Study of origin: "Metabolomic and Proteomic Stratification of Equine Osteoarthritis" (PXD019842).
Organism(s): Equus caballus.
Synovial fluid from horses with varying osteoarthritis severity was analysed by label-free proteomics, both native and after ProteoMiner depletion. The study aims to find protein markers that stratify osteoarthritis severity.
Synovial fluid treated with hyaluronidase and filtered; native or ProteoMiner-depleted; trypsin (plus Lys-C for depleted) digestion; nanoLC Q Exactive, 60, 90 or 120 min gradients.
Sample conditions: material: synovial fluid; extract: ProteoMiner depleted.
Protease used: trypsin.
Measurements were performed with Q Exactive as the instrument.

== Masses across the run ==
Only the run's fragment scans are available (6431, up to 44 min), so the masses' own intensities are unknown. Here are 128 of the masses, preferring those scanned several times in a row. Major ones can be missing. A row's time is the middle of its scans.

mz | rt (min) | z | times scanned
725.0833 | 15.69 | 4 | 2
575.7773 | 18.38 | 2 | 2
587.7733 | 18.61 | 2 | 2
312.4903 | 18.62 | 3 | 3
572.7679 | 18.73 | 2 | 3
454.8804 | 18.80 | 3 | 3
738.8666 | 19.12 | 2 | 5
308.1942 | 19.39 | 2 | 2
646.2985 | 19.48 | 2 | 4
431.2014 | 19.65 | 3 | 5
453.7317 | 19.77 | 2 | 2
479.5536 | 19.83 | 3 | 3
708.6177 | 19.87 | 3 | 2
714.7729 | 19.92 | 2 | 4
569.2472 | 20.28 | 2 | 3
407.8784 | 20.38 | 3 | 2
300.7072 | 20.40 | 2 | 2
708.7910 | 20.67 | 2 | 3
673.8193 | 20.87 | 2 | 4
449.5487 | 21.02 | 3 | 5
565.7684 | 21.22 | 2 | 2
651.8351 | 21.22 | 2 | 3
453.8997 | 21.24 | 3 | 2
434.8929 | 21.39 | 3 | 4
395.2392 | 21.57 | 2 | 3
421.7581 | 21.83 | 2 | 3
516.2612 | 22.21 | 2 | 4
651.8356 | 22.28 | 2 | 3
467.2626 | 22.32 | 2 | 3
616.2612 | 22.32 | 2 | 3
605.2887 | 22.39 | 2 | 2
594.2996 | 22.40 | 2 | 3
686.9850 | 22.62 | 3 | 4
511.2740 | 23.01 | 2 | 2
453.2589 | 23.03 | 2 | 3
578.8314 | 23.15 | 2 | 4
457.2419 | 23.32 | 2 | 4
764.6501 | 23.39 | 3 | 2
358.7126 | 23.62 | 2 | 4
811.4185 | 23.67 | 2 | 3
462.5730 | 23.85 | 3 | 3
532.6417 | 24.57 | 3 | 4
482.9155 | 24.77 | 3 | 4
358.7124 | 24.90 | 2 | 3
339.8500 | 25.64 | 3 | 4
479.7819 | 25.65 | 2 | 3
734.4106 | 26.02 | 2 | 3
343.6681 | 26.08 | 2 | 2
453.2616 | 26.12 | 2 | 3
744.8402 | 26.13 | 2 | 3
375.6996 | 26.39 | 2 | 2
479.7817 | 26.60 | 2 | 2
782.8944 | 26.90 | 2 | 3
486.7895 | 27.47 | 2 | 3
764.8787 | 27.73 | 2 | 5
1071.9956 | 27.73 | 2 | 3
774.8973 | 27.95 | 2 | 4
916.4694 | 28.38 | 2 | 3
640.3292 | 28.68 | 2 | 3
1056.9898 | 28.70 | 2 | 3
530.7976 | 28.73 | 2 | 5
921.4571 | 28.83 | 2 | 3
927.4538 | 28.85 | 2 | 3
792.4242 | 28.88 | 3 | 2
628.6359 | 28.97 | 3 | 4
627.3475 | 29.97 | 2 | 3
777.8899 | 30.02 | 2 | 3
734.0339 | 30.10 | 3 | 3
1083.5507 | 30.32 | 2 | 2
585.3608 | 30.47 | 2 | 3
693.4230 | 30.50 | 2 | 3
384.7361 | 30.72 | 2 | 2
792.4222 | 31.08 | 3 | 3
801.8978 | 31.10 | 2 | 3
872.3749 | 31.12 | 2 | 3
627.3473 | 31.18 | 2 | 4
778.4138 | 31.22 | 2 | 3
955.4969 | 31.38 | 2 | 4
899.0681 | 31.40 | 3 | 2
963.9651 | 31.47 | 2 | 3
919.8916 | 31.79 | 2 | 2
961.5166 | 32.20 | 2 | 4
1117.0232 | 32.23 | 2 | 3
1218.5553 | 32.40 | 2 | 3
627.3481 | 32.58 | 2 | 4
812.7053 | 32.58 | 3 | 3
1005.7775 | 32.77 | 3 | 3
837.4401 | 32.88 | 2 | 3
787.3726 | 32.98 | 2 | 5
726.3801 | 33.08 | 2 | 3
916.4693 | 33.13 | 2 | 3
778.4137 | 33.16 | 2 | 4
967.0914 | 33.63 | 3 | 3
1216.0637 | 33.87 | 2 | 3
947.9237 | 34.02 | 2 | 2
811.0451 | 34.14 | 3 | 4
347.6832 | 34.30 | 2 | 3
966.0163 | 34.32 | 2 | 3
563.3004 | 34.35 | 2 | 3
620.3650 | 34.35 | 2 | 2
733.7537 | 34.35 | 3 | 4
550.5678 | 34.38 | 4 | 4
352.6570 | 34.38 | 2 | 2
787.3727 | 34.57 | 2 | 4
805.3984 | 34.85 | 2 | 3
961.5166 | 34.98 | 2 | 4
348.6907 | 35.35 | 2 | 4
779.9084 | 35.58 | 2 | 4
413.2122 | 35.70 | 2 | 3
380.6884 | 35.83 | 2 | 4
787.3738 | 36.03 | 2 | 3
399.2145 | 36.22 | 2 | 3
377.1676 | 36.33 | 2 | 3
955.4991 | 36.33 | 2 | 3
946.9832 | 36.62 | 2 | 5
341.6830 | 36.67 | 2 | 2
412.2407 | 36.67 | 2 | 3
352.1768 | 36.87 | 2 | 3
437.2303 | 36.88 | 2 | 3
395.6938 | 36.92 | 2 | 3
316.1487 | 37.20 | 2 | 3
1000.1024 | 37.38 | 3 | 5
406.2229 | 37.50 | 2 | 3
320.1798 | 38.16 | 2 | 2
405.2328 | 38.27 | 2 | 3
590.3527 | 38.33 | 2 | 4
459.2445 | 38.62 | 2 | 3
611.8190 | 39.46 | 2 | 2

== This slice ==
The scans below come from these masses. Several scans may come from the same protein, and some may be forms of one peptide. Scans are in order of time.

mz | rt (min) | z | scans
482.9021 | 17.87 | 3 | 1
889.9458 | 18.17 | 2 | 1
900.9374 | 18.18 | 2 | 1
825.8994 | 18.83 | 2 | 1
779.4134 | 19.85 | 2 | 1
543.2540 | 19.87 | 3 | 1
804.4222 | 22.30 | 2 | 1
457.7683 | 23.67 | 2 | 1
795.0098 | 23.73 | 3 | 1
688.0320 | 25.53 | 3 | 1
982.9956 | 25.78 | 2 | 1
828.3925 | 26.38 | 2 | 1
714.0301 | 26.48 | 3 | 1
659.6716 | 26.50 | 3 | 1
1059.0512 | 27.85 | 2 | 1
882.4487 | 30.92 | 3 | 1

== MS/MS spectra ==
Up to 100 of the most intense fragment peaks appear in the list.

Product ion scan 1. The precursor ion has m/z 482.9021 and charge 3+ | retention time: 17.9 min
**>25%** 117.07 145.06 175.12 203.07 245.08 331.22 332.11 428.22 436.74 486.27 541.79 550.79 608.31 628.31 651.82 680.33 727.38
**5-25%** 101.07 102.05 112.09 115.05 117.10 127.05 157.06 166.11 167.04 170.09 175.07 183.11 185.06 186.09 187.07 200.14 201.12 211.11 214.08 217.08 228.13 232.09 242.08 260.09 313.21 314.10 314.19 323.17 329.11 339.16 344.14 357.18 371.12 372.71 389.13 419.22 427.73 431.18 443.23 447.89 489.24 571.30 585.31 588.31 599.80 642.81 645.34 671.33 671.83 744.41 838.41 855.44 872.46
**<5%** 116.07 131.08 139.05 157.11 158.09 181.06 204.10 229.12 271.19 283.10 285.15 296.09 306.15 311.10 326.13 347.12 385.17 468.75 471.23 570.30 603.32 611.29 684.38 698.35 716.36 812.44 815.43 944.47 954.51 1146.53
Fragment ions: y1 +R (175.12); y2 +R (331.22); y2^2 (166.11); y5 +GQE (645.34); y5^2 (323.17); y6 +V (744.41); y6^2 (372.71); y7 +Q (872.46); y7^2 (436.74); y8^2 +V (486.27); y9^2 +E (550.79); y10^2 +D (608.31); y11^2 +S (651.82); y12^2 +G (680.33); b2 +SG (145.06); b3 +S (232.09); b4 +D (347.12); y1-H2O (157.11); y1-NH3 (158.09); y2-H2O (313.21); y2-NH3 (314.19); y3-NH3 (443.23); y4-NH3 (571.30); y5-NH3 (628.31); y6-NH3 (727.38); y7-NH3 (855.44); y7-H2O^2 (427.73); y7-NH3^2 (428.22); y8-NH3 (954.51); y9-H2O^2 (541.79); y10-NH3^2 (599.80); y11-H2O^2 (642.81); y12-H2O^2 (671.33); b2-H2O (127.05); b3-H2O (214.08); b4-H2O (329.11); a2 (117.07); a3 (204.10); internal SD-CO (175.07); internal SD-H2O (185.06); internal GQ (186.09); internal VQ-CO (200.14); internal EV-CO (201.12); internal SD (203.07); internal EV-H2O (211.11); internal DE-CO (217.08); internal VQ (228.13); internal EV (229.12); internal GSD-H2O (242.08); internal DE (245.08); internal GSD (260.09); internal QVG (285.15); internal SDE-H2O (314.10); internal DEV-H2O (326.13); internal SDE (332.11); internal EVQ-H2O (339.16); internal DEV (344.14); internal EVQ (357.18); internal GSDE (389.13); internal SDEV (431.18); internal GQER (471.23); Imm-Q (101.07); Imm-E (102.05); Imm-R-NH3 (112.09); y12-H2O^2 iso1 (671.83)
Candidate peptides:
1. SGSDEVQVGQERR - 0.99
From: Complement C3 (C3, A0A9L0RG95)

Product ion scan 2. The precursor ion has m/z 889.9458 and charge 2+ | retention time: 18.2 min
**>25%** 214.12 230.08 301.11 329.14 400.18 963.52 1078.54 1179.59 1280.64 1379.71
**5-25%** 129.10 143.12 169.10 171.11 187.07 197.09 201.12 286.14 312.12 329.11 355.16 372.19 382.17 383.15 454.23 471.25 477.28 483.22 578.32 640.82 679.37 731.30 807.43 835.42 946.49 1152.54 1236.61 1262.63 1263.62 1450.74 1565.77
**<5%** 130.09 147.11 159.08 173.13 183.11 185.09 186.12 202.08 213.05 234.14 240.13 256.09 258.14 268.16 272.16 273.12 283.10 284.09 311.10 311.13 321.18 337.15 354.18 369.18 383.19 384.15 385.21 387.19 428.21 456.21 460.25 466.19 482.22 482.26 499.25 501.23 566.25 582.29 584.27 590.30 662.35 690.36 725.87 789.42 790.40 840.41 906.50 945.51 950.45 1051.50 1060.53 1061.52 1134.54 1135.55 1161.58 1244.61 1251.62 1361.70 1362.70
Fragment ions: y1 +K (147.11); y2 +S (234.14); y3 +S (321.18); y4 +R (477.28); y5 +T (578.32); y6 +T (679.37); y7 +Q (807.43); y8 +V (906.50); y9 +G (963.52); y9^2 (482.26); y10 +D (1078.54); y11 +T (1179.59); y11^2 (590.30); y12 +T (1280.64); y12^2 (640.82); y13 +V (1379.71); y13^2 (690.36); y14 +A (1450.74); y14^2 (725.87); y15 +D (1565.77); y16^2 +N (840.41); b2 +VN (214.12); b3 +D (329.14); b4 +A (400.18); b5 +V (499.25); y1-H2O (129.10); y1-NH3 (130.09); y4-NH3 (460.25); y6-NH3 (662.35); y7-H2O (789.42); y7-NH3 (790.40); y9-H2O (945.51); y9-NH3 (946.49); y10-H2O (1060.53); y10-NH3 (1061.52); y11-H2O (1161.58); y12-H2O (1262.63); y12-NH3 (1263.62); y13-H2O (1361.70); b2-NH3 (197.09); b3-H2O (311.13); b3-NH3 (312.12); b4-H2O (382.17); b4-NH3 (383.15); b5-NH3 (482.22); b6-H2O (582.29); a2 (186.12); a4 (372.19); a5 (471.25); internal AV-CO (143.12); internal DA-CO (159.08); internal AV (171.11); internal VT-CO (173.13); internal VT-H2O (183.11); internal DA (187.07); internal VT (201.12); internal ND-CO (202.08); internal ND (230.08); internal AVT (272.16); internal DAV (286.14); internal NDA (301.11); internal DAVT (387.19); y13-H2O iso1 (1362.70)
Candidate peptides:
1. VNDAVTTDGVQTTRSSK - 0.99
From: Immmunoglobulin lambda light chain variable region (IGL, A0A0A1E470)

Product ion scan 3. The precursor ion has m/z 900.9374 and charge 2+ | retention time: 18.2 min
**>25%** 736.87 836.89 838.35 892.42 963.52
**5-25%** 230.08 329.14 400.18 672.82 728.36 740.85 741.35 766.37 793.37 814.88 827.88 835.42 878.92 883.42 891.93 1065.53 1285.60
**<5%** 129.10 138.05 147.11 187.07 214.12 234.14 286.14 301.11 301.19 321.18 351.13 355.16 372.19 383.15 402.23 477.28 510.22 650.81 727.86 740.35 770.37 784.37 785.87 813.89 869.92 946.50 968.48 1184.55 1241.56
Relative to scan 2, this peptide measures about 21.98 Da heavier. Shared peaks include scan 2's b2, b3, b4, y1, y2, y3, y4 and y9. Moved by the same mass, divided by the ion's charge: that scan's y14^2 to 736.87.
Fragment ions: y1 +K (147.11); y2 +S (234.14); y3 +S (321.18); y4 +R (477.28); y9 (963.52); y14^2 (736.87); b2 +VN (214.12); b3 +D (329.14); b4 +A (400.18); b8 (838.35); b14^2 (740.85); b15^2 +S (784.37); b16^2 +S (827.88); y1-H2O (129.10); y9-NH3 (946.50); y11-NH3 (1184.55); y12-NH3 (1285.60); y14-H2O^2 (727.86); y14-NH3^2 (728.36); y15-NH3^2 (785.87); b4-NH3 (383.15); a4 (372.19); precursor-H2O^2 (891.93); precursor-NH3^2 (892.42); internal DA (187.07); internal ND (230.08); internal DAV (286.14); internal NDA (301.11); b14^2 iso1 (741.35)
Candidate peptides:
1. VNDAVTTDGVQTTRSSK with a sodium ion in place of a proton (+21.982 Da); the site is not settled - 0.90
From: Immmunoglobulin lambda light chain variable region (IGL, A0A0A1E470)

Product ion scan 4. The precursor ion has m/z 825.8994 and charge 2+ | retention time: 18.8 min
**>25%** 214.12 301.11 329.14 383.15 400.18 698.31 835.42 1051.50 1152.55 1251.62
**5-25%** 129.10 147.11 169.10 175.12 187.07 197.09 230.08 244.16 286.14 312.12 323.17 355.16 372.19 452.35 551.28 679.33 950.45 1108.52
Against scan 2, the neutral mass is about 128.09 Da lighter. Recurring here: scan 2's b2, b3 and b4. Shifted by that mass: that scan's y6 to 551.28 (y5 here), y7 to 679.33 (y6 here), y9 to 835.42 (y8 here), y10 to 950.45 (y9 here), y11 to 1051.50 (y10 here).
Fragment ions: y5 (551.28); y6 +Q (679.33); y8 +GV (835.42); y9 +D (950.45); y10 +T (1051.50); y11 +T (1152.55); y12 +V (1251.62); b2 +VN (214.12); b3 +D (329.14); b4 +A (400.18); b2-NH3 (197.09); b3-NH3 (312.12); b4-NH3 (383.15); a4 (372.19); internal DA (187.07); internal ND (230.08); internal DAV (286.14); internal NDA (301.11)
Candidate peptides:
1. VNDAVTTDGVQTTRSS - 0.99
From: Immmunoglobulin lambda light chain variable region (IGL, A0A0A1E470)

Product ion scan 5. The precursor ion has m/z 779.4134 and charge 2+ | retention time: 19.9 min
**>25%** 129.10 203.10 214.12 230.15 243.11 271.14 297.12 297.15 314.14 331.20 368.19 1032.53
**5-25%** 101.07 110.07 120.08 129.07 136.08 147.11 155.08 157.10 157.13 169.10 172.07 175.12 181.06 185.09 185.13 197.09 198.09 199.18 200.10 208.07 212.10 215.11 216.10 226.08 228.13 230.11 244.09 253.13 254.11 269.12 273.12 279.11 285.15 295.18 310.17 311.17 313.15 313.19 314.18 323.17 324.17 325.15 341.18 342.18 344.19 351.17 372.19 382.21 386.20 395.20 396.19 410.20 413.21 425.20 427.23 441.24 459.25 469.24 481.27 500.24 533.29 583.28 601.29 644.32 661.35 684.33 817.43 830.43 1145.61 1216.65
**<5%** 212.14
Fragment ions: y2 +PS (203.10); y3 +K (331.20); y5 +TT (533.29); y6 +Q (661.35); y8 +GV (817.43); y10 +SQ (1032.53); y11 +I (1145.61); y12 +A (1216.65); b2 +VN (214.12); b3 +G (271.14); b4 +A (342.18); b5 +A (413.21); y2-H2O (185.09); y3-H2O (313.19); y6-NH3 (644.32); b2-NH3 (197.09); b3-H2O (253.13); b3-NH3 (254.11); b4-H2O (324.17); b4-NH3 (325.15); b5-H2O (395.20); b5-NH3 (396.19); a4 (314.18); internal GAA (200.10); internal NGA (243.11); internal SQG (273.12); internal QGV (285.15); internal NGAA (314.14); internal SQGV (372.19); internal ISQG (386.20); internal QTTK (459.25); Imm-Q (101.07)
Candidate peptides:
1. VNGAAISQGVQTTKPS - 0.98
From: Immmunoglobulin lambda light chain variable region (IGL, A0A0A1E6F3)

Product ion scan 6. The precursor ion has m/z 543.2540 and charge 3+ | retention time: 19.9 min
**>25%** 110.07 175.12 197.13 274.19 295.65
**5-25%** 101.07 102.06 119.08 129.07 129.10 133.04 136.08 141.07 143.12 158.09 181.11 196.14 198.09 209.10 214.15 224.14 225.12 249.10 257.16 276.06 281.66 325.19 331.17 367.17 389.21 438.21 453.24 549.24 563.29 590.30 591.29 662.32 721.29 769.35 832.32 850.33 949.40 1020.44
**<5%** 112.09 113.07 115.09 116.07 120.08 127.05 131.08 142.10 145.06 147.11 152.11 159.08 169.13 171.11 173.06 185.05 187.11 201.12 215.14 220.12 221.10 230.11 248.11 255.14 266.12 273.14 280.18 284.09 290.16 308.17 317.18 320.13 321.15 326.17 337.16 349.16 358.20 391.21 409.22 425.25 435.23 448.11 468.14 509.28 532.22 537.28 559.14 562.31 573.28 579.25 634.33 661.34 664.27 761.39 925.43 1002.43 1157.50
Fragment ions: y1 +R (175.12); y2 +V (274.19); y3 +D (389.21); y4 +C(cam) (549.24); y5 +D (664.27); y6 +G (721.29); y7 +E (850.33); y8 +V (949.40); y9 +A (1020.44); y10 +H (1157.50); y10^2 (579.25); y1-NH3 (158.09); y2-NH3 (257.16); y4-NH3 (532.22); y7-H2O (832.32); y9-H2O (1002.43); b2-H2O (224.14); b2-NH3 (225.12); b3-H2O (325.19); b3-NH3 (326.17); b4-H2O (453.24); b5-H2O (590.30); b5-NH3 (591.29); b5-H2O^2 (295.65); b6-H2O (661.34); b6-NH3 (662.32); b6-H2O^2 (331.17); b7-NH3 (761.39); a1 (101.07); a2 (214.15); internal AV-CO (143.12); internal GD-CO (145.06); internal AV (171.11); internal GD (173.06); internal HA-CO (181.11); internal LT-H2O (197.13); internal HA (209.10); internal LT (215.14); internal TQ (230.11); internal QH (266.12); internal DC(cam) (276.06); internal HAV (308.17); internal QHA (337.16); internal TQH-H2O (349.16); internal TQH (367.17); internal TQHA (438.21); internal GDC(cam)D (448.11); Imm-E (102.06); Imm-H (110.07); Imm-R-NH3 (112.09); Imm-C(cam) (133.04)
Candidate peptides:
1. QLTQHAVEGDC(cam)DVR - 0.99
From: Alpha-2-HS-glycoprotein (AHSG, A0A5F5Q0V8)

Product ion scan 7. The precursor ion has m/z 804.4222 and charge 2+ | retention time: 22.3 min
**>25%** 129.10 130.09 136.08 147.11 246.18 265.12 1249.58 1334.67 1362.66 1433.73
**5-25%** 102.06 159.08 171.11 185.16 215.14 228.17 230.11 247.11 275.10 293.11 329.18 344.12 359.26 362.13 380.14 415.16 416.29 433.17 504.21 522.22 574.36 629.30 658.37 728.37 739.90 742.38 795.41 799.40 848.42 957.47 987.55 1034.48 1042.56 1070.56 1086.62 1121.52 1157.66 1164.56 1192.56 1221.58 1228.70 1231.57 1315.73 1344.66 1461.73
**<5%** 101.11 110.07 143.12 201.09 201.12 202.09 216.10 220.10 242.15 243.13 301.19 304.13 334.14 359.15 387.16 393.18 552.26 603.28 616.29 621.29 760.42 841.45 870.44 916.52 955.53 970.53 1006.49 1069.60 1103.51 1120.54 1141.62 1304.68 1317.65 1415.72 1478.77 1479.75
Fragment ions: y1 +K (147.11); y2 +V (246.18); y3 +L (359.26); y4 +G (416.29); y6 +SA (574.36); y8 +GE (760.42); y9 +R (916.52); y10 +A (987.55); y11 +V (1086.62); y12 +A (1157.66); y13 +A (1228.70); y14 +S (1315.73); y14^2 (658.37); y15^2 +Y (739.90); b2 +EY (293.11); b3 +S (380.14); b5 +AA (522.22); b6 +V (621.29); b8 +AR (848.42); b10 +GE (1034.48); b11 +S (1121.52); b12 +A (1192.56); b13 +G (1249.58); b14 +L (1362.66); b15 +V (1461.73); y1-H2O (129.10); y1-NH3 (130.09); y2-H2O (228.17); y10-NH3 (970.53); y11-NH3 (1069.60); b2-H2O (275.10); b3-H2O (362.13); b4-H2O (433.17); b5-H2O (504.21); b6-H2O (603.28); b11-H2O (1103.51); b11-H2O^2 (552.26); b13-H2O (1231.57); b13-H2O^2 (616.29); b14-H2O (1344.66); a1 (102.06); a2 (265.12); a10 (1006.49); a12 (1164.56); a13 (1221.58); a14 (1334.67); a15 (1433.73); precursor-H2O^2 (795.41); internal AV-CO (143.12); internal SA (159.08); internal AV (171.11); internal SAG (216.10); internal SAA (230.11); internal AAV (242.15); internal SAAV (329.18); internal YSAA (393.18); Imm-K (101.11); Imm-Y (136.08)
Candidate peptides:
1. EYSAAVARGESAGLVK - 0.99
From: Inter-alpha-trypsin inhibitor heavy chain 4 (ITIH4, A0A3Q2H3F6)

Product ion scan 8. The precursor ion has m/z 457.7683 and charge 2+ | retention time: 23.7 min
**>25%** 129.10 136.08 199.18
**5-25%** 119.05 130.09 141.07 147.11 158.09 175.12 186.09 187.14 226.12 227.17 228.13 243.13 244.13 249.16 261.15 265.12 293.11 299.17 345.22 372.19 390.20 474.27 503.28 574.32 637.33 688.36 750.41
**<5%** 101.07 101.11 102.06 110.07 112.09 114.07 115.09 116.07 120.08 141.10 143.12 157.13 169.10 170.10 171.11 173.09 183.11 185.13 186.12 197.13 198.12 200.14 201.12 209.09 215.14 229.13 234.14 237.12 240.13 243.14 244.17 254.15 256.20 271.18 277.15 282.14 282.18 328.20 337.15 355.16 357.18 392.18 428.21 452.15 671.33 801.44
Fragment ions: y1 +K (147.11); y2 +N (261.15); y3 +E (390.20); y4 +L (503.28); y5 +A (574.32); y6 +N (688.36); y7 +L (801.44); b2 +LL (227.17); y1-H2O (129.10); y1-NH3 (130.09); y2-H2O (243.14); y2-NH3 (244.13); y3-H2O (372.19); y6-NH3 (671.33); b7-H2O (750.41); a2 (199.18); internal LNA (299.17); internal LEN (357.18); internal NALE (428.21); Imm-K (101.11); Imm-E (102.06)
Candidate peptides:
1. LLNALENK - 0.99
From: Procollagen C-endopeptidase enhancer 2 (PCOLCE2, A0A5F5PKQ8)

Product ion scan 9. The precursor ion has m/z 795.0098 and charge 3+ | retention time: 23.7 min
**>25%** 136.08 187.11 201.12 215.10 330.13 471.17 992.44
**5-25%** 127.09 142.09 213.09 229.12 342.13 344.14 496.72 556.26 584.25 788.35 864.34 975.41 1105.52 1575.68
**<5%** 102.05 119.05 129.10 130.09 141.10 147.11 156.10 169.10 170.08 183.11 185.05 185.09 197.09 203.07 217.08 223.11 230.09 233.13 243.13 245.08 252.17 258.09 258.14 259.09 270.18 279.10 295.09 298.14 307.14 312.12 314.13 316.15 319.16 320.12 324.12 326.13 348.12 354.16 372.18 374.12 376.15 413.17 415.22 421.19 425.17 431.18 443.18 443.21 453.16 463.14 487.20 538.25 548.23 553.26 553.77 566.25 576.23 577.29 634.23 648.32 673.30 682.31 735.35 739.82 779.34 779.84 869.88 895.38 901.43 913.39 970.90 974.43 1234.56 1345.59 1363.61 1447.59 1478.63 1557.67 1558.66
Fragment ions: y1 +K (147.11); y2 +C(cam) (307.14); y3 +N (421.19); y4 +R (577.29); y5 +A (648.32); y6 +S (735.35); y7 +C(cam) (895.38); y8 +P (992.44); y8^2 (496.72); y9 +L (1105.52); y9^2 (553.26); y10 +E (1234.56); y11 +E (1363.61); y11^2 (682.31); y12 +D (1478.63); y12^2 (739.82); y13 +P (1575.68); y13^2 (788.35); y14^2 +Y (869.88); y15^2 +S (913.39); y16^2 +D (970.90); b2 +DV (215.10); b3 +D (330.13); b4 +I (443.21); y1-H2O (129.10); y1-NH3 (130.09); y5-NH3^2 (316.15); y8-H2O (974.43); y8-NH3 (975.41); y11-H2O (1345.59); y11-H2O^2 (673.30); y13-H2O (1557.67); y13-NH3 (1558.66); y13-H2O^2 (779.34); y13-NH3^2 (779.84); b2-H2O (197.09); b3-H2O (312.12); a2 (187.11); a4 (415.22); internal DS-H2O (185.05); internal PD-CO (185.09); internal DI-CO (201.12); internal DS (203.07); internal PD (213.09); internal DE-CO (217.08); internal DI (229.12); internal PC(cam)-CO (230.09); internal EL (243.13); internal DE (245.08); internal PC(cam) (258.09); internal EE (259.09); internal PDE-H2O (324.12); internal PDE (342.13); internal DID (344.14); internal EEL-H2O (354.16); internal EEL (372.18); internal DEE (374.12); internal YPD (376.15); internal DIDS (431.18); internal PDEE (471.17); internal DEEL (487.20); internal PDEEL (584.25); Imm-E (102.05); Imm-Y (136.08); y9^2 iso1 (553.77)
Candidate peptides:
1. DVDIDSYPDEELPC(cam)SARNC(cam)K - 0.99
From: Thrombospondin-4 (THBS4, F7E0P3)

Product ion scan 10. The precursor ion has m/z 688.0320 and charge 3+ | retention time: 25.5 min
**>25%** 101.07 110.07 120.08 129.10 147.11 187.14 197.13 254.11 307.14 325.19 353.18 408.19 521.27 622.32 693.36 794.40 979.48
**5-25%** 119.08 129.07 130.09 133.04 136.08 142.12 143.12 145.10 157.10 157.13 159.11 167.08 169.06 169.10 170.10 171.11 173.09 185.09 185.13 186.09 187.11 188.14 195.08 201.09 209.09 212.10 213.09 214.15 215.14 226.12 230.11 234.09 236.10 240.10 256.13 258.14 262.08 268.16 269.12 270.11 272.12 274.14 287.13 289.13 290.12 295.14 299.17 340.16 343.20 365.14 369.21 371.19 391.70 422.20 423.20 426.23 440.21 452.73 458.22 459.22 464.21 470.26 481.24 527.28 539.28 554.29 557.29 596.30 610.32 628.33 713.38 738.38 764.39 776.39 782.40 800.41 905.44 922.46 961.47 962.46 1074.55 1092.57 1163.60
Fragment ions: y1 +K (147.11); y2 +C(cam) (307.14); y3 +T (408.19); y4 +I (521.27); y5 +T (622.32); y6 +A (693.36); y7 +T (794.40); y8 +Q (922.46); y9 +G (979.48); y10 +L (1092.57); y11 +A (1163.60); b2 +LT (215.14); b3 +Q (343.20); b5 +PS (527.28); b7 +SV (713.38); b8 +S (800.41); y1-H2O (129.10); y1-NH3 (130.09); y2-H2O (289.13); y2-NH3 (290.12); y7-H2O (776.39); y8-NH3 (905.44); y8-H2O^2 (452.73); y9-H2O (961.47); y9-NH3 (962.46); y9-H2O^2 (481.24); y10-H2O (1074.55); b2-H2O (197.13); b3-H2O (325.19); b6-H2O (596.30); b8-H2O (782.40); a2 (187.14); internal VA-CO (143.12); internal TA-CO (145.10); internal PS-CO (157.10); internal AL-CO (157.13); internal SV-CO (159.11); internal PS-H2O (167.08); internal SV-H2O (169.10); internal VA (171.11); internal TA (173.09); internal PS (185.09); internal AL (185.13); internal GQ (186.09); internal SV (187.11); internal TQ-H2O (212.10); internal QP (226.12); internal TQ (230.11); internal TC(cam)-CO (234.09); internal PSS-H2O (254.11); internal SSV-H2O (256.13); internal SVA (258.14); internal TC(cam) (262.08); internal GQT-H2O (269.12); internal PSS (272.12); internal SSV (274.14); internal GQT (287.13); internal LGQ (299.17); internal PSSV (371.19); internal PSSVS (458.22); internal PSSVSV (557.29); Imm-Q (101.07); Imm-C(cam) (133.04)
Candidate peptides:
1. LTQPSSVSVALGQTATITC(cam)K - 0.99
From: a variant or close relative of Immmunoglobulin lambda light chain variable region (IGL, A0A0A1E6F3)

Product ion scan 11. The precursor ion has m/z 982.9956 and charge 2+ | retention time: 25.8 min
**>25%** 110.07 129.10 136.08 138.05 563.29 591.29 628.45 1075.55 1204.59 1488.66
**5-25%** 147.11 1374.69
Fragment ions: y1 +K (147.11); y5 (628.45); y9 (1075.55); y10 +E (1204.59); y12 +AV (1374.69); b5 (591.29); y1-H2O (129.10); a5 (563.29); Imm-H (110.07)
Candidate peptides:
1. (pyro)-QLTQHAVEGDC(cam)DVRLLK - 0.90
From: Alpha-2-HS-glycoprotein (AHSG, A0A5F5Q0V8)

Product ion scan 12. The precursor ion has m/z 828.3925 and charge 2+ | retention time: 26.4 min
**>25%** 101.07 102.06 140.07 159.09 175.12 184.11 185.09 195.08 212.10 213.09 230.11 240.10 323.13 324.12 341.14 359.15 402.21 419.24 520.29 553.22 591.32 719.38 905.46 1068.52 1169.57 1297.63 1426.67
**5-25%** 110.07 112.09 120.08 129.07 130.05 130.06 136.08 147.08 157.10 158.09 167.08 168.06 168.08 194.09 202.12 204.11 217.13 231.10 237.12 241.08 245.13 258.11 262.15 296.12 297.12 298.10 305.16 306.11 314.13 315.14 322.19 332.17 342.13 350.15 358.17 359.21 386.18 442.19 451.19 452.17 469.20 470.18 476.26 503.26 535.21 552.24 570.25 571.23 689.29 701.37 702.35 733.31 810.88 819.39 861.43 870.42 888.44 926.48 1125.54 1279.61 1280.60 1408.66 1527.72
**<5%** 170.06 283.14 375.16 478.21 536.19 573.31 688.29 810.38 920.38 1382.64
Fragment ions: y1 +R (175.12); y2 +F (322.19); y3 +P (419.24); y4 +T (520.29); y5 +A (591.32); y6 +Q (719.38); y7 +W (905.46); y8 +Y (1068.52); y9 +T (1169.57); y10 +Q (1297.63); y11 +E (1426.67); y12 +T (1527.72); b2 +QT (230.11); b3 +E (359.15); y1-NH3 (158.09); y2-NH3 (305.16); y3-NH3 (402.21); y4-NH3 (503.26); y5-H2O (573.31); y6-H2O (701.37); y6-NH3 (702.35); y7-NH3 (888.44); y10-H2O (1279.61); y10-NH3 (1280.60); y11-H2O (1408.66); b2-H2O (212.10); b2-NH3 (213.09); b3-H2O (341.14); b3-NH3 (342.13); b4-H2O (469.20); b4-NH3 (470.18); b5-H2O (570.25); b5-NH3 (571.23); b6-H2O (733.31); b7-NH3 (920.38); a1 (101.07); a2 (202.12); precursor-H2O^2 (819.39); internal PF-CO (217.13); internal TE (231.10); internal EQ-H2O (240.10); internal PF (245.13); internal EQ (258.11); internal WQ (315.14); internal YW (350.15); internal WQA (386.18); internal TYW (451.19); internal YWQ (478.21); Imm-E (102.06); Imm-R-NH3 (112.09); Imm-F (120.08); Imm-Y (136.08); Imm-W (159.09)
Candidate peptides:
1. QTEQTYWQATPFR - 0.99
From: Thrombospondin-4 (THBS4, F7E0P3)

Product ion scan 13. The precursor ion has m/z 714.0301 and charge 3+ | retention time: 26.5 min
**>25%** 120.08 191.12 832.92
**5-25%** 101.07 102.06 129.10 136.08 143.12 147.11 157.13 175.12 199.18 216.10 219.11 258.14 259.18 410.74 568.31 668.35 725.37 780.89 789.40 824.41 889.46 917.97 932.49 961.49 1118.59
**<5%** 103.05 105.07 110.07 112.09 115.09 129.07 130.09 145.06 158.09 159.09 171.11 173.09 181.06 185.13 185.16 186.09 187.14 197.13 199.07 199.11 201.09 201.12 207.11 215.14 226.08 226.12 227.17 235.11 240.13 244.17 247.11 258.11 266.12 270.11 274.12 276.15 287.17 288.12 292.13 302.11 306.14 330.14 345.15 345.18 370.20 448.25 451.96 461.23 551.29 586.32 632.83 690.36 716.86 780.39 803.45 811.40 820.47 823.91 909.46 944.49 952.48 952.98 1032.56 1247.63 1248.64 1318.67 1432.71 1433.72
Fragment ions: y1 +R (175.12); y4 +TFQ (551.29); y6 +LR (820.47); y6^2 (410.74); y9^2 +SVE (568.31); y10^2 +E (632.83); y11^2 +A (668.35); y12^2 +N (725.37); y13^2 +Q (789.40); y14^2 +S (832.92); y15^2 +L (889.46); y16^2 +G (917.97); y17^2 +S (961.49); b2 +AF (219.11); b3 +S (306.14); y1-NH3 (158.09); y5-NH3 (690.36); y6-NH3 (803.45); y7-NH3 (932.49); y9-NH3 (1118.59); y10-NH3 (1247.63); y11-NH3 (1318.67); y12-NH3 (1432.71); y12-NH3^2 (716.86); y13-H2O^2 (780.39); y13-NH3^2 (780.89); y14-H2O^2 (823.91); y14-NH3^2 (824.41); y16-NH3^2 (909.46); y17-H2O^2 (952.48); y17-NH3^2 (952.98); b4-H2O (345.15); a2 (191.12); internal GL-CO (143.12); internal SG (145.06); internal GL (171.11); internal AE-CO (173.09); internal NA (186.09); internal AE (201.09); internal LS (201.12); internal FS-CO (207.11); internal SQ (216.10); internal FS (235.11); internal SGL-H2O (240.13); internal SGL (258.14); internal AES-H2O (270.11); internal FSG-H2O (274.12); internal AES (288.12); internal FSG (292.13); internal SQN (330.14); internal SGLS (345.18); Imm-Q (101.07); Imm-E (102.06); Imm-R-NH3 (112.09); Imm-F (120.08); y10-NH3 iso1 (1248.64); y12-NH3 iso1 (1433.72)
Candidate peptides:
1. AFSGLSQNAESVELRTFQR - 0.99
From: Thrombospondin-4 (THBS4, F7E0P3)

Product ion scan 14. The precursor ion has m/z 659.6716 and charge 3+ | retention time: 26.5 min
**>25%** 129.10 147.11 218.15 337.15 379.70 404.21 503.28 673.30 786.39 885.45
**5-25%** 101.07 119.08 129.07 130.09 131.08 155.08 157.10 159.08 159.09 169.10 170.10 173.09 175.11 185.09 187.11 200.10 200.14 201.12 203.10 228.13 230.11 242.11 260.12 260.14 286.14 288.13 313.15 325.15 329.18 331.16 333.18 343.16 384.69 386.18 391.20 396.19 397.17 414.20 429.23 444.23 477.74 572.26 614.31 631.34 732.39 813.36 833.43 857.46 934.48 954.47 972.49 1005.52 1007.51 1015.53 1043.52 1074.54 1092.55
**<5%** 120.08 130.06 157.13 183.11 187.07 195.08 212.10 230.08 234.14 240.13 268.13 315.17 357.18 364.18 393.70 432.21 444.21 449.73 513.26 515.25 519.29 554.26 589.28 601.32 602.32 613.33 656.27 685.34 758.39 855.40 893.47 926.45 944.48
Fragment ions: y1 +K (147.11); y2 +A (218.15); y3 +D (333.18); y4 +A (404.21); y5 +V (503.28); y6 +Q (631.34); y7 +T (732.39); y8 +T (833.43); y9 +T (934.48); y10 +A (1005.52); y11 +S (1092.55); b2 +TW (288.13); b3 +R (444.23); b5 +ND (673.30); b5^2 (337.15); b6 +L (786.39); b6^2 (393.70); b7 +V (885.45); b8 +S (972.49); b9 +A (1043.52); y1-H2O (129.10); y1-NH3 (130.09); y2-H2O (200.14); y2-NH3 (201.12); y3-H2O (315.17); y6-H2O (613.33); y6-NH3 (614.31); y11-H2O (1074.54); b5-NH3 (656.27); b6-H2O^2 (384.69); b8-H2O (954.47); b8-H2O^2 (477.74); b9-H2O^2 (513.26); a2 (260.14); a6 (758.39); a7 (857.46); a9 (1015.53); internal SA-CO (131.08); internal AT-H2O (155.08); internal SA (159.08); internal VS-H2O (169.10); internal AT (173.09); internal TT-CO (175.11); internal TT-H2O (185.09); internal AD (187.07); internal VS (187.11); internal TT (203.10); internal TQ-H2O (212.10); internal QV (228.13); internal ND (230.08); internal TQ (230.11); internal SAT-H2O (242.11); internal SAT (260.12); internal VAD (286.14); internal TTQ-H2O (313.15); internal TQV (329.18); internal TTQ (331.16); internal NDL (343.16); internal VADA (357.18); internal RND (386.18); internal QVAD (414.20); internal TTTQ (432.21); internal WRND (572.26); Imm-Q (101.07); Imm-W (159.09)
Candidate peptides:
1. TWRNDLVSATTTQVADAK - 0.99
From: Inter-alpha-trypsin inhibitor heavy chain 2 (ITIH2, F7DAF6)

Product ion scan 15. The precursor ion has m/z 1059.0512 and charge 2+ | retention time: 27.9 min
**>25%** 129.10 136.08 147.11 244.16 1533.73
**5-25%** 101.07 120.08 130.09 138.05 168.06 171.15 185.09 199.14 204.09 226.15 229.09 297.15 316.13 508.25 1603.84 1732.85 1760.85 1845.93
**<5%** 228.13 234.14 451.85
Fragment ions: y1 +K (147.11); y2 +P (244.16); y14 (1603.84); b2 +VV (199.14); b14 (1533.73); b16 +VQ (1760.85); y1-H2O (129.10); y1-NH3 (130.09); y2-H2O (226.15); a2 (171.15); a16 (1732.85); internal SP (185.09); internal VQ (228.13); internal NN (229.09); internal NNS (316.13); Imm-Q (101.07); Imm-F (120.08)
Candidate peptides:
1. VVNNSPQPQSVVFDVQIPK plus a sodium ion in place of a proton (+21.982 Da), site not determined - 0.40
2. something unlisted - 0.60
From: Inter-alpha-trypsin inhibitor heavy chain 2 (ITIH2, F7DAF6), if the peptide is right

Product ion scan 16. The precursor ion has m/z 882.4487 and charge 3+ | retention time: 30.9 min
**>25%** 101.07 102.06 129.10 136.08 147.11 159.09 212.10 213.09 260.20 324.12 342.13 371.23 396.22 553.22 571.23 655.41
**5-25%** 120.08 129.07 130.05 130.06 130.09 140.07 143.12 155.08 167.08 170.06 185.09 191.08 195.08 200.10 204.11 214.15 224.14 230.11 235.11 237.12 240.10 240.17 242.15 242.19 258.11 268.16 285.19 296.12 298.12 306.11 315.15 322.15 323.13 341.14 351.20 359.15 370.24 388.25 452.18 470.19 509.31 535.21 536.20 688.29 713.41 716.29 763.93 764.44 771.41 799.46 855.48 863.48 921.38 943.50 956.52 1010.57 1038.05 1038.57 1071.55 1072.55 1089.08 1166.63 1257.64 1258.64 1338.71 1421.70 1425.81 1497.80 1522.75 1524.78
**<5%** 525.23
Fragment ions: y1 +K (147.11); y2 +L (260.20); y3 +Q (388.25); y6 +PGI (655.41); y13 (1425.81); y13^2 (713.41); y14^2 +T (763.93); y15^2 +A (799.46); y16^2 +Q (863.48); y17^2 +W (956.52); y18^2 +Y (1038.05); b2 +(pyro)-QT (213.09); b3 +E (342.13); b4 +Q (470.19); b5 +T (571.23); y1-H2O (129.10); y1-NH3 (130.09); y2-H2O (242.19); y3-H2O (370.24); y3-NH3 (371.23); y22-H2O^2 (1258.64); b2-H2O (195.08); b3-H2O (324.12); b4-H2O (452.18); b5-H2O (553.22); b6-H2O (716.29); a2 (185.09); internal PG (155.08); internal QA (200.10); internal QT-H2O (212.10); internal IQ-CO (214.15); internal QT (230.11); internal EQ-H2O (240.10); internal IQ (242.15); internal EQ (258.11); internal PGI (268.16); internal WQ (315.15); internal TEQ-H2O (341.14); internal TEQ (359.15); internal PGIQ (396.22); internal PGIQL (509.31); Imm-Q (101.07); Imm-E (102.06); Imm-F (120.08); Imm-Y (136.08); Imm-W (159.09); y14^2 iso1 (764.44)
Candidate peptides:
1. (pyro)-QTEQTYWQATPFRAVAEPGIQLK - 0.99
From: Thrombospondin-4 (THBS4, F7E0P3)

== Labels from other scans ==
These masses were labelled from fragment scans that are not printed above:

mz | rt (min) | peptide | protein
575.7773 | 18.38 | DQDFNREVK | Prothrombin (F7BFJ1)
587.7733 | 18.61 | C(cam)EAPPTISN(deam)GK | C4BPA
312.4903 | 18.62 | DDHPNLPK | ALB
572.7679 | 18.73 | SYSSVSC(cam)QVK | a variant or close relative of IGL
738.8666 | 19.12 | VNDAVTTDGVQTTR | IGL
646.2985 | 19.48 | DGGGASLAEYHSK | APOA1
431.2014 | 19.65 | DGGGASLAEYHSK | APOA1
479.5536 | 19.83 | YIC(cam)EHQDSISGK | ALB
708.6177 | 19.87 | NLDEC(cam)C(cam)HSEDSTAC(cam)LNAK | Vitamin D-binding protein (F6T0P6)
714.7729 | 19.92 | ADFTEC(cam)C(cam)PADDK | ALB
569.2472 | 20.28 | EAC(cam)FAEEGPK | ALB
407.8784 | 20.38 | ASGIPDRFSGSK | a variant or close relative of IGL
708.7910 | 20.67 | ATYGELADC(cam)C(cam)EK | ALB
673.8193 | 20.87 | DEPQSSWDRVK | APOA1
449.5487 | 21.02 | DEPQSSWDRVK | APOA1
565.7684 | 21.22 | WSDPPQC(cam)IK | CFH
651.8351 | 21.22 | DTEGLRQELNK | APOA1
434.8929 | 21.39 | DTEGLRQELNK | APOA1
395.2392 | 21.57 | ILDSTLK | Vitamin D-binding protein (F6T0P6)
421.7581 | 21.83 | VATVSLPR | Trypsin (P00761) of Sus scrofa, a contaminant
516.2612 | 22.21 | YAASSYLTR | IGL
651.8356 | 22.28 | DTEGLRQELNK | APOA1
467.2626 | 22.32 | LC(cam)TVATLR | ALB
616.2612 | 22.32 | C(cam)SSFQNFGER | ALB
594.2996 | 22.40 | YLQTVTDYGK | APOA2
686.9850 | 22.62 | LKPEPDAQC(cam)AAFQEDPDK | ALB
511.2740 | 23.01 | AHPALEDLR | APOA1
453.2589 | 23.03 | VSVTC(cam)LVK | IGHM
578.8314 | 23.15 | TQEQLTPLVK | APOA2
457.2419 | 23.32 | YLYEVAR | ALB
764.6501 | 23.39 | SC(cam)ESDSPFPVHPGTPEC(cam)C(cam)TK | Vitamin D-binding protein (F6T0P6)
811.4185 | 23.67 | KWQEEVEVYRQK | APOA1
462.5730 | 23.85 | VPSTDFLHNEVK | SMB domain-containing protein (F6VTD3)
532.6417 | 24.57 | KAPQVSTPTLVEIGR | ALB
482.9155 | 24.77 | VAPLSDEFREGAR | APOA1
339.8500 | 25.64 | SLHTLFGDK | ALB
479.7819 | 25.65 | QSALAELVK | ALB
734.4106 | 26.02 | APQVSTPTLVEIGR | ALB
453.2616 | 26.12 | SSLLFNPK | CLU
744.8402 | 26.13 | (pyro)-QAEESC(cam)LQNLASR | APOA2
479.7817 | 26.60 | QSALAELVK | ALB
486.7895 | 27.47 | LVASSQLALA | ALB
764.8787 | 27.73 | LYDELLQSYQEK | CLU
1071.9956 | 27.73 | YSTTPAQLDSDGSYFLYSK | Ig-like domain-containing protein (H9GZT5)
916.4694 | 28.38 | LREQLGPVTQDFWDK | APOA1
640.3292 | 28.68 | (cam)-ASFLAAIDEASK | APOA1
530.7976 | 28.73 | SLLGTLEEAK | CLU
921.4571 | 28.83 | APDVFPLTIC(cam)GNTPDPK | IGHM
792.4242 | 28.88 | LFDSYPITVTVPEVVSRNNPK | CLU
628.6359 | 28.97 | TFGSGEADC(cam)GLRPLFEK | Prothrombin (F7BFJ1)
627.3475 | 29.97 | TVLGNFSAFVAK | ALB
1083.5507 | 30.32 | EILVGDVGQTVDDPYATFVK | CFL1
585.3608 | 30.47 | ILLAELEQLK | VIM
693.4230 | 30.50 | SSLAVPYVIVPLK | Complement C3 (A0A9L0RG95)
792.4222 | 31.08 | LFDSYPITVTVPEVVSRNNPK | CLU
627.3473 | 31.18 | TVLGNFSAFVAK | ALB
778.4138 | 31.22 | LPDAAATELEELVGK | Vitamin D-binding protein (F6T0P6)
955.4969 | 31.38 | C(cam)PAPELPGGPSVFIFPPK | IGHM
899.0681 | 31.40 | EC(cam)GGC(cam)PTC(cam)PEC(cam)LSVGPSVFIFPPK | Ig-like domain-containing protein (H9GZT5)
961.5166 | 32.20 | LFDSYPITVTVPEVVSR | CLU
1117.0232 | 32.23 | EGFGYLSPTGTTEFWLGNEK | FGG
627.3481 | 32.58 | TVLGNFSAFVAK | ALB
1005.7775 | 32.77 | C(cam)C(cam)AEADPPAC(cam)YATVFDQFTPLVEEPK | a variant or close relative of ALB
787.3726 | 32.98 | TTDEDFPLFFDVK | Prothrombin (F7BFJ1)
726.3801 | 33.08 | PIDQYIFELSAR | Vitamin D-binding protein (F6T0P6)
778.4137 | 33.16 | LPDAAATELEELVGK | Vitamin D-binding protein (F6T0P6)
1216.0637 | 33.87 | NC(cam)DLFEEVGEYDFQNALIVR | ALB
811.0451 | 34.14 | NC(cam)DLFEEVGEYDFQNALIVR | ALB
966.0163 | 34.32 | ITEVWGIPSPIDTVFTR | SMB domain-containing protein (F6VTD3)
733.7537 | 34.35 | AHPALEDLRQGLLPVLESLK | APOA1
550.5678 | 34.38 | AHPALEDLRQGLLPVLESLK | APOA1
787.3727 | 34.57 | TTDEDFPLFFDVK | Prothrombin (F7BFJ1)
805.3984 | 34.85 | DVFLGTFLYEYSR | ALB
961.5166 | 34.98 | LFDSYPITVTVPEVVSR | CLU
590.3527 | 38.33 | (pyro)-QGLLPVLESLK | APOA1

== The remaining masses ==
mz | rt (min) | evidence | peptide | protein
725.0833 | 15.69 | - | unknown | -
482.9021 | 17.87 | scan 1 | SGSDEVQVGQERR | Complement C3 (A0A9L0RG95)
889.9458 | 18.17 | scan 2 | VNDAVTTDGVQTTRSSK | IGL
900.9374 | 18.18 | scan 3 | VNDAVTTDGVQTTRSSK, carrying a sodium ion in place of a proton (+21.982 Da) at an undetermined site | IGL
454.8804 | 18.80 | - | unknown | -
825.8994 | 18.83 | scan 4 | VNDAVTTDGVQTTRSS | IGL
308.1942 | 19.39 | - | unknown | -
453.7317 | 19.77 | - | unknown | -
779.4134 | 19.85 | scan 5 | VNGAAISQGVQTTKPS | IGL
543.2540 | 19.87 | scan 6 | QLTQHAVEGDC(cam)DVR | AHSG
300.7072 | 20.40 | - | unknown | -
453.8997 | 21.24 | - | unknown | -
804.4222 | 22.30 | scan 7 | EYSAAVARGESAGLVK | ITIH4
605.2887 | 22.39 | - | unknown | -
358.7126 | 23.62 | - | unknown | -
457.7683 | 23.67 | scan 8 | LLNALENK | PCOLCE2
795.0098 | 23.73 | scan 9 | DVDIDSYPDEELPC(cam)SARNC(cam)K | THBS4
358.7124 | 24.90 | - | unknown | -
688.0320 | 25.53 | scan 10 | LTQPSSVSVALGQTATITC(cam)K | a variant or close relative of IGL
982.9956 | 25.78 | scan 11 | (pyro)-QLTQHAVEGDC(cam)DVRLLK | AHSG
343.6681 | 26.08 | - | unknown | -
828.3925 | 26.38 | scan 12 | QTEQTYWQATPFR | THBS4
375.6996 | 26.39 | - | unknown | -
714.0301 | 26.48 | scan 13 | AFSGLSQNAESVELRTFQR | THBS4
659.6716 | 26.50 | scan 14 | TWRNDLVSATTTQVADAK | ITIH2
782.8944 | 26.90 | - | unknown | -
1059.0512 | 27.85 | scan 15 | VVNNSPQPQSVVFDVQIPK and a sodium ion in place of a proton (+21.982 Da), position not fixed by the fragments (only a guess) | ITIH2, if the peptide is right
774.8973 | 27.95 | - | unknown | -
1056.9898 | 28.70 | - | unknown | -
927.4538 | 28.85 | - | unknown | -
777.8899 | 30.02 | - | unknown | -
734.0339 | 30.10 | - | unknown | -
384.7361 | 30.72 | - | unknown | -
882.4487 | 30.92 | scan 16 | (pyro)-QTEQTYWQATPFRAVAEPGIQLK | THBS4
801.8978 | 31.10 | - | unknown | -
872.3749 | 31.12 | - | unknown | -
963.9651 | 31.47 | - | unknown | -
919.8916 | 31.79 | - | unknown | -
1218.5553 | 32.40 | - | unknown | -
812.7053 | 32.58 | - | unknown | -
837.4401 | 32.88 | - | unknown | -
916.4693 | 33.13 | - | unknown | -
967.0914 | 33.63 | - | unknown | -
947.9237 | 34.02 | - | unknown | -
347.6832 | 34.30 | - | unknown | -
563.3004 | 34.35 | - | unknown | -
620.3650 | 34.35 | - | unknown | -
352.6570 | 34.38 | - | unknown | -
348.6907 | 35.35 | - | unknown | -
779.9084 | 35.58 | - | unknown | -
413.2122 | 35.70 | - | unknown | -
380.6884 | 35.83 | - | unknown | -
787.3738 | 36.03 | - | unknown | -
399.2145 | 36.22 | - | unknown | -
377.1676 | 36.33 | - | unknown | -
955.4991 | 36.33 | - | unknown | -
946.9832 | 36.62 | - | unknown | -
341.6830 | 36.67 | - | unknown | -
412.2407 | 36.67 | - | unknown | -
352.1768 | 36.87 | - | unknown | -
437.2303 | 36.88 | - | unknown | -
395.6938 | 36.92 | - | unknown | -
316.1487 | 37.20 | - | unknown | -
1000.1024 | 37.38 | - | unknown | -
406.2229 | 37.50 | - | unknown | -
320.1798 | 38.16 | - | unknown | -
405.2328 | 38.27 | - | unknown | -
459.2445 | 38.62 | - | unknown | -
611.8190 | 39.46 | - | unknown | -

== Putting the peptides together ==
- Scans 2, 3 and 4: 2 peptides of Immmunoglobulin lambda light chain variable region (IGL, A0A0A1E470). These scans cover residues 175-191 of its 226 residues.
- Scans 5 and 10: 2 peptides of Immmunoglobulin lambda light chain variable region (IGL, A0A0A1E6F3) or of its close relatives.
- Scans 6 and 11: 2 peptides of Alpha-2-HS-glycoprotein (AHSG, A0A5F5Q0V8). These scans cover residues 103-119 of its 363 residues.
- Scans 9, 12, 13 and 16: 4 peptides of Thrombospondin-4 (THBS4, F7E0P3). These scans cover residues 159-177, 464-483 and 815-837 of its 961 residues.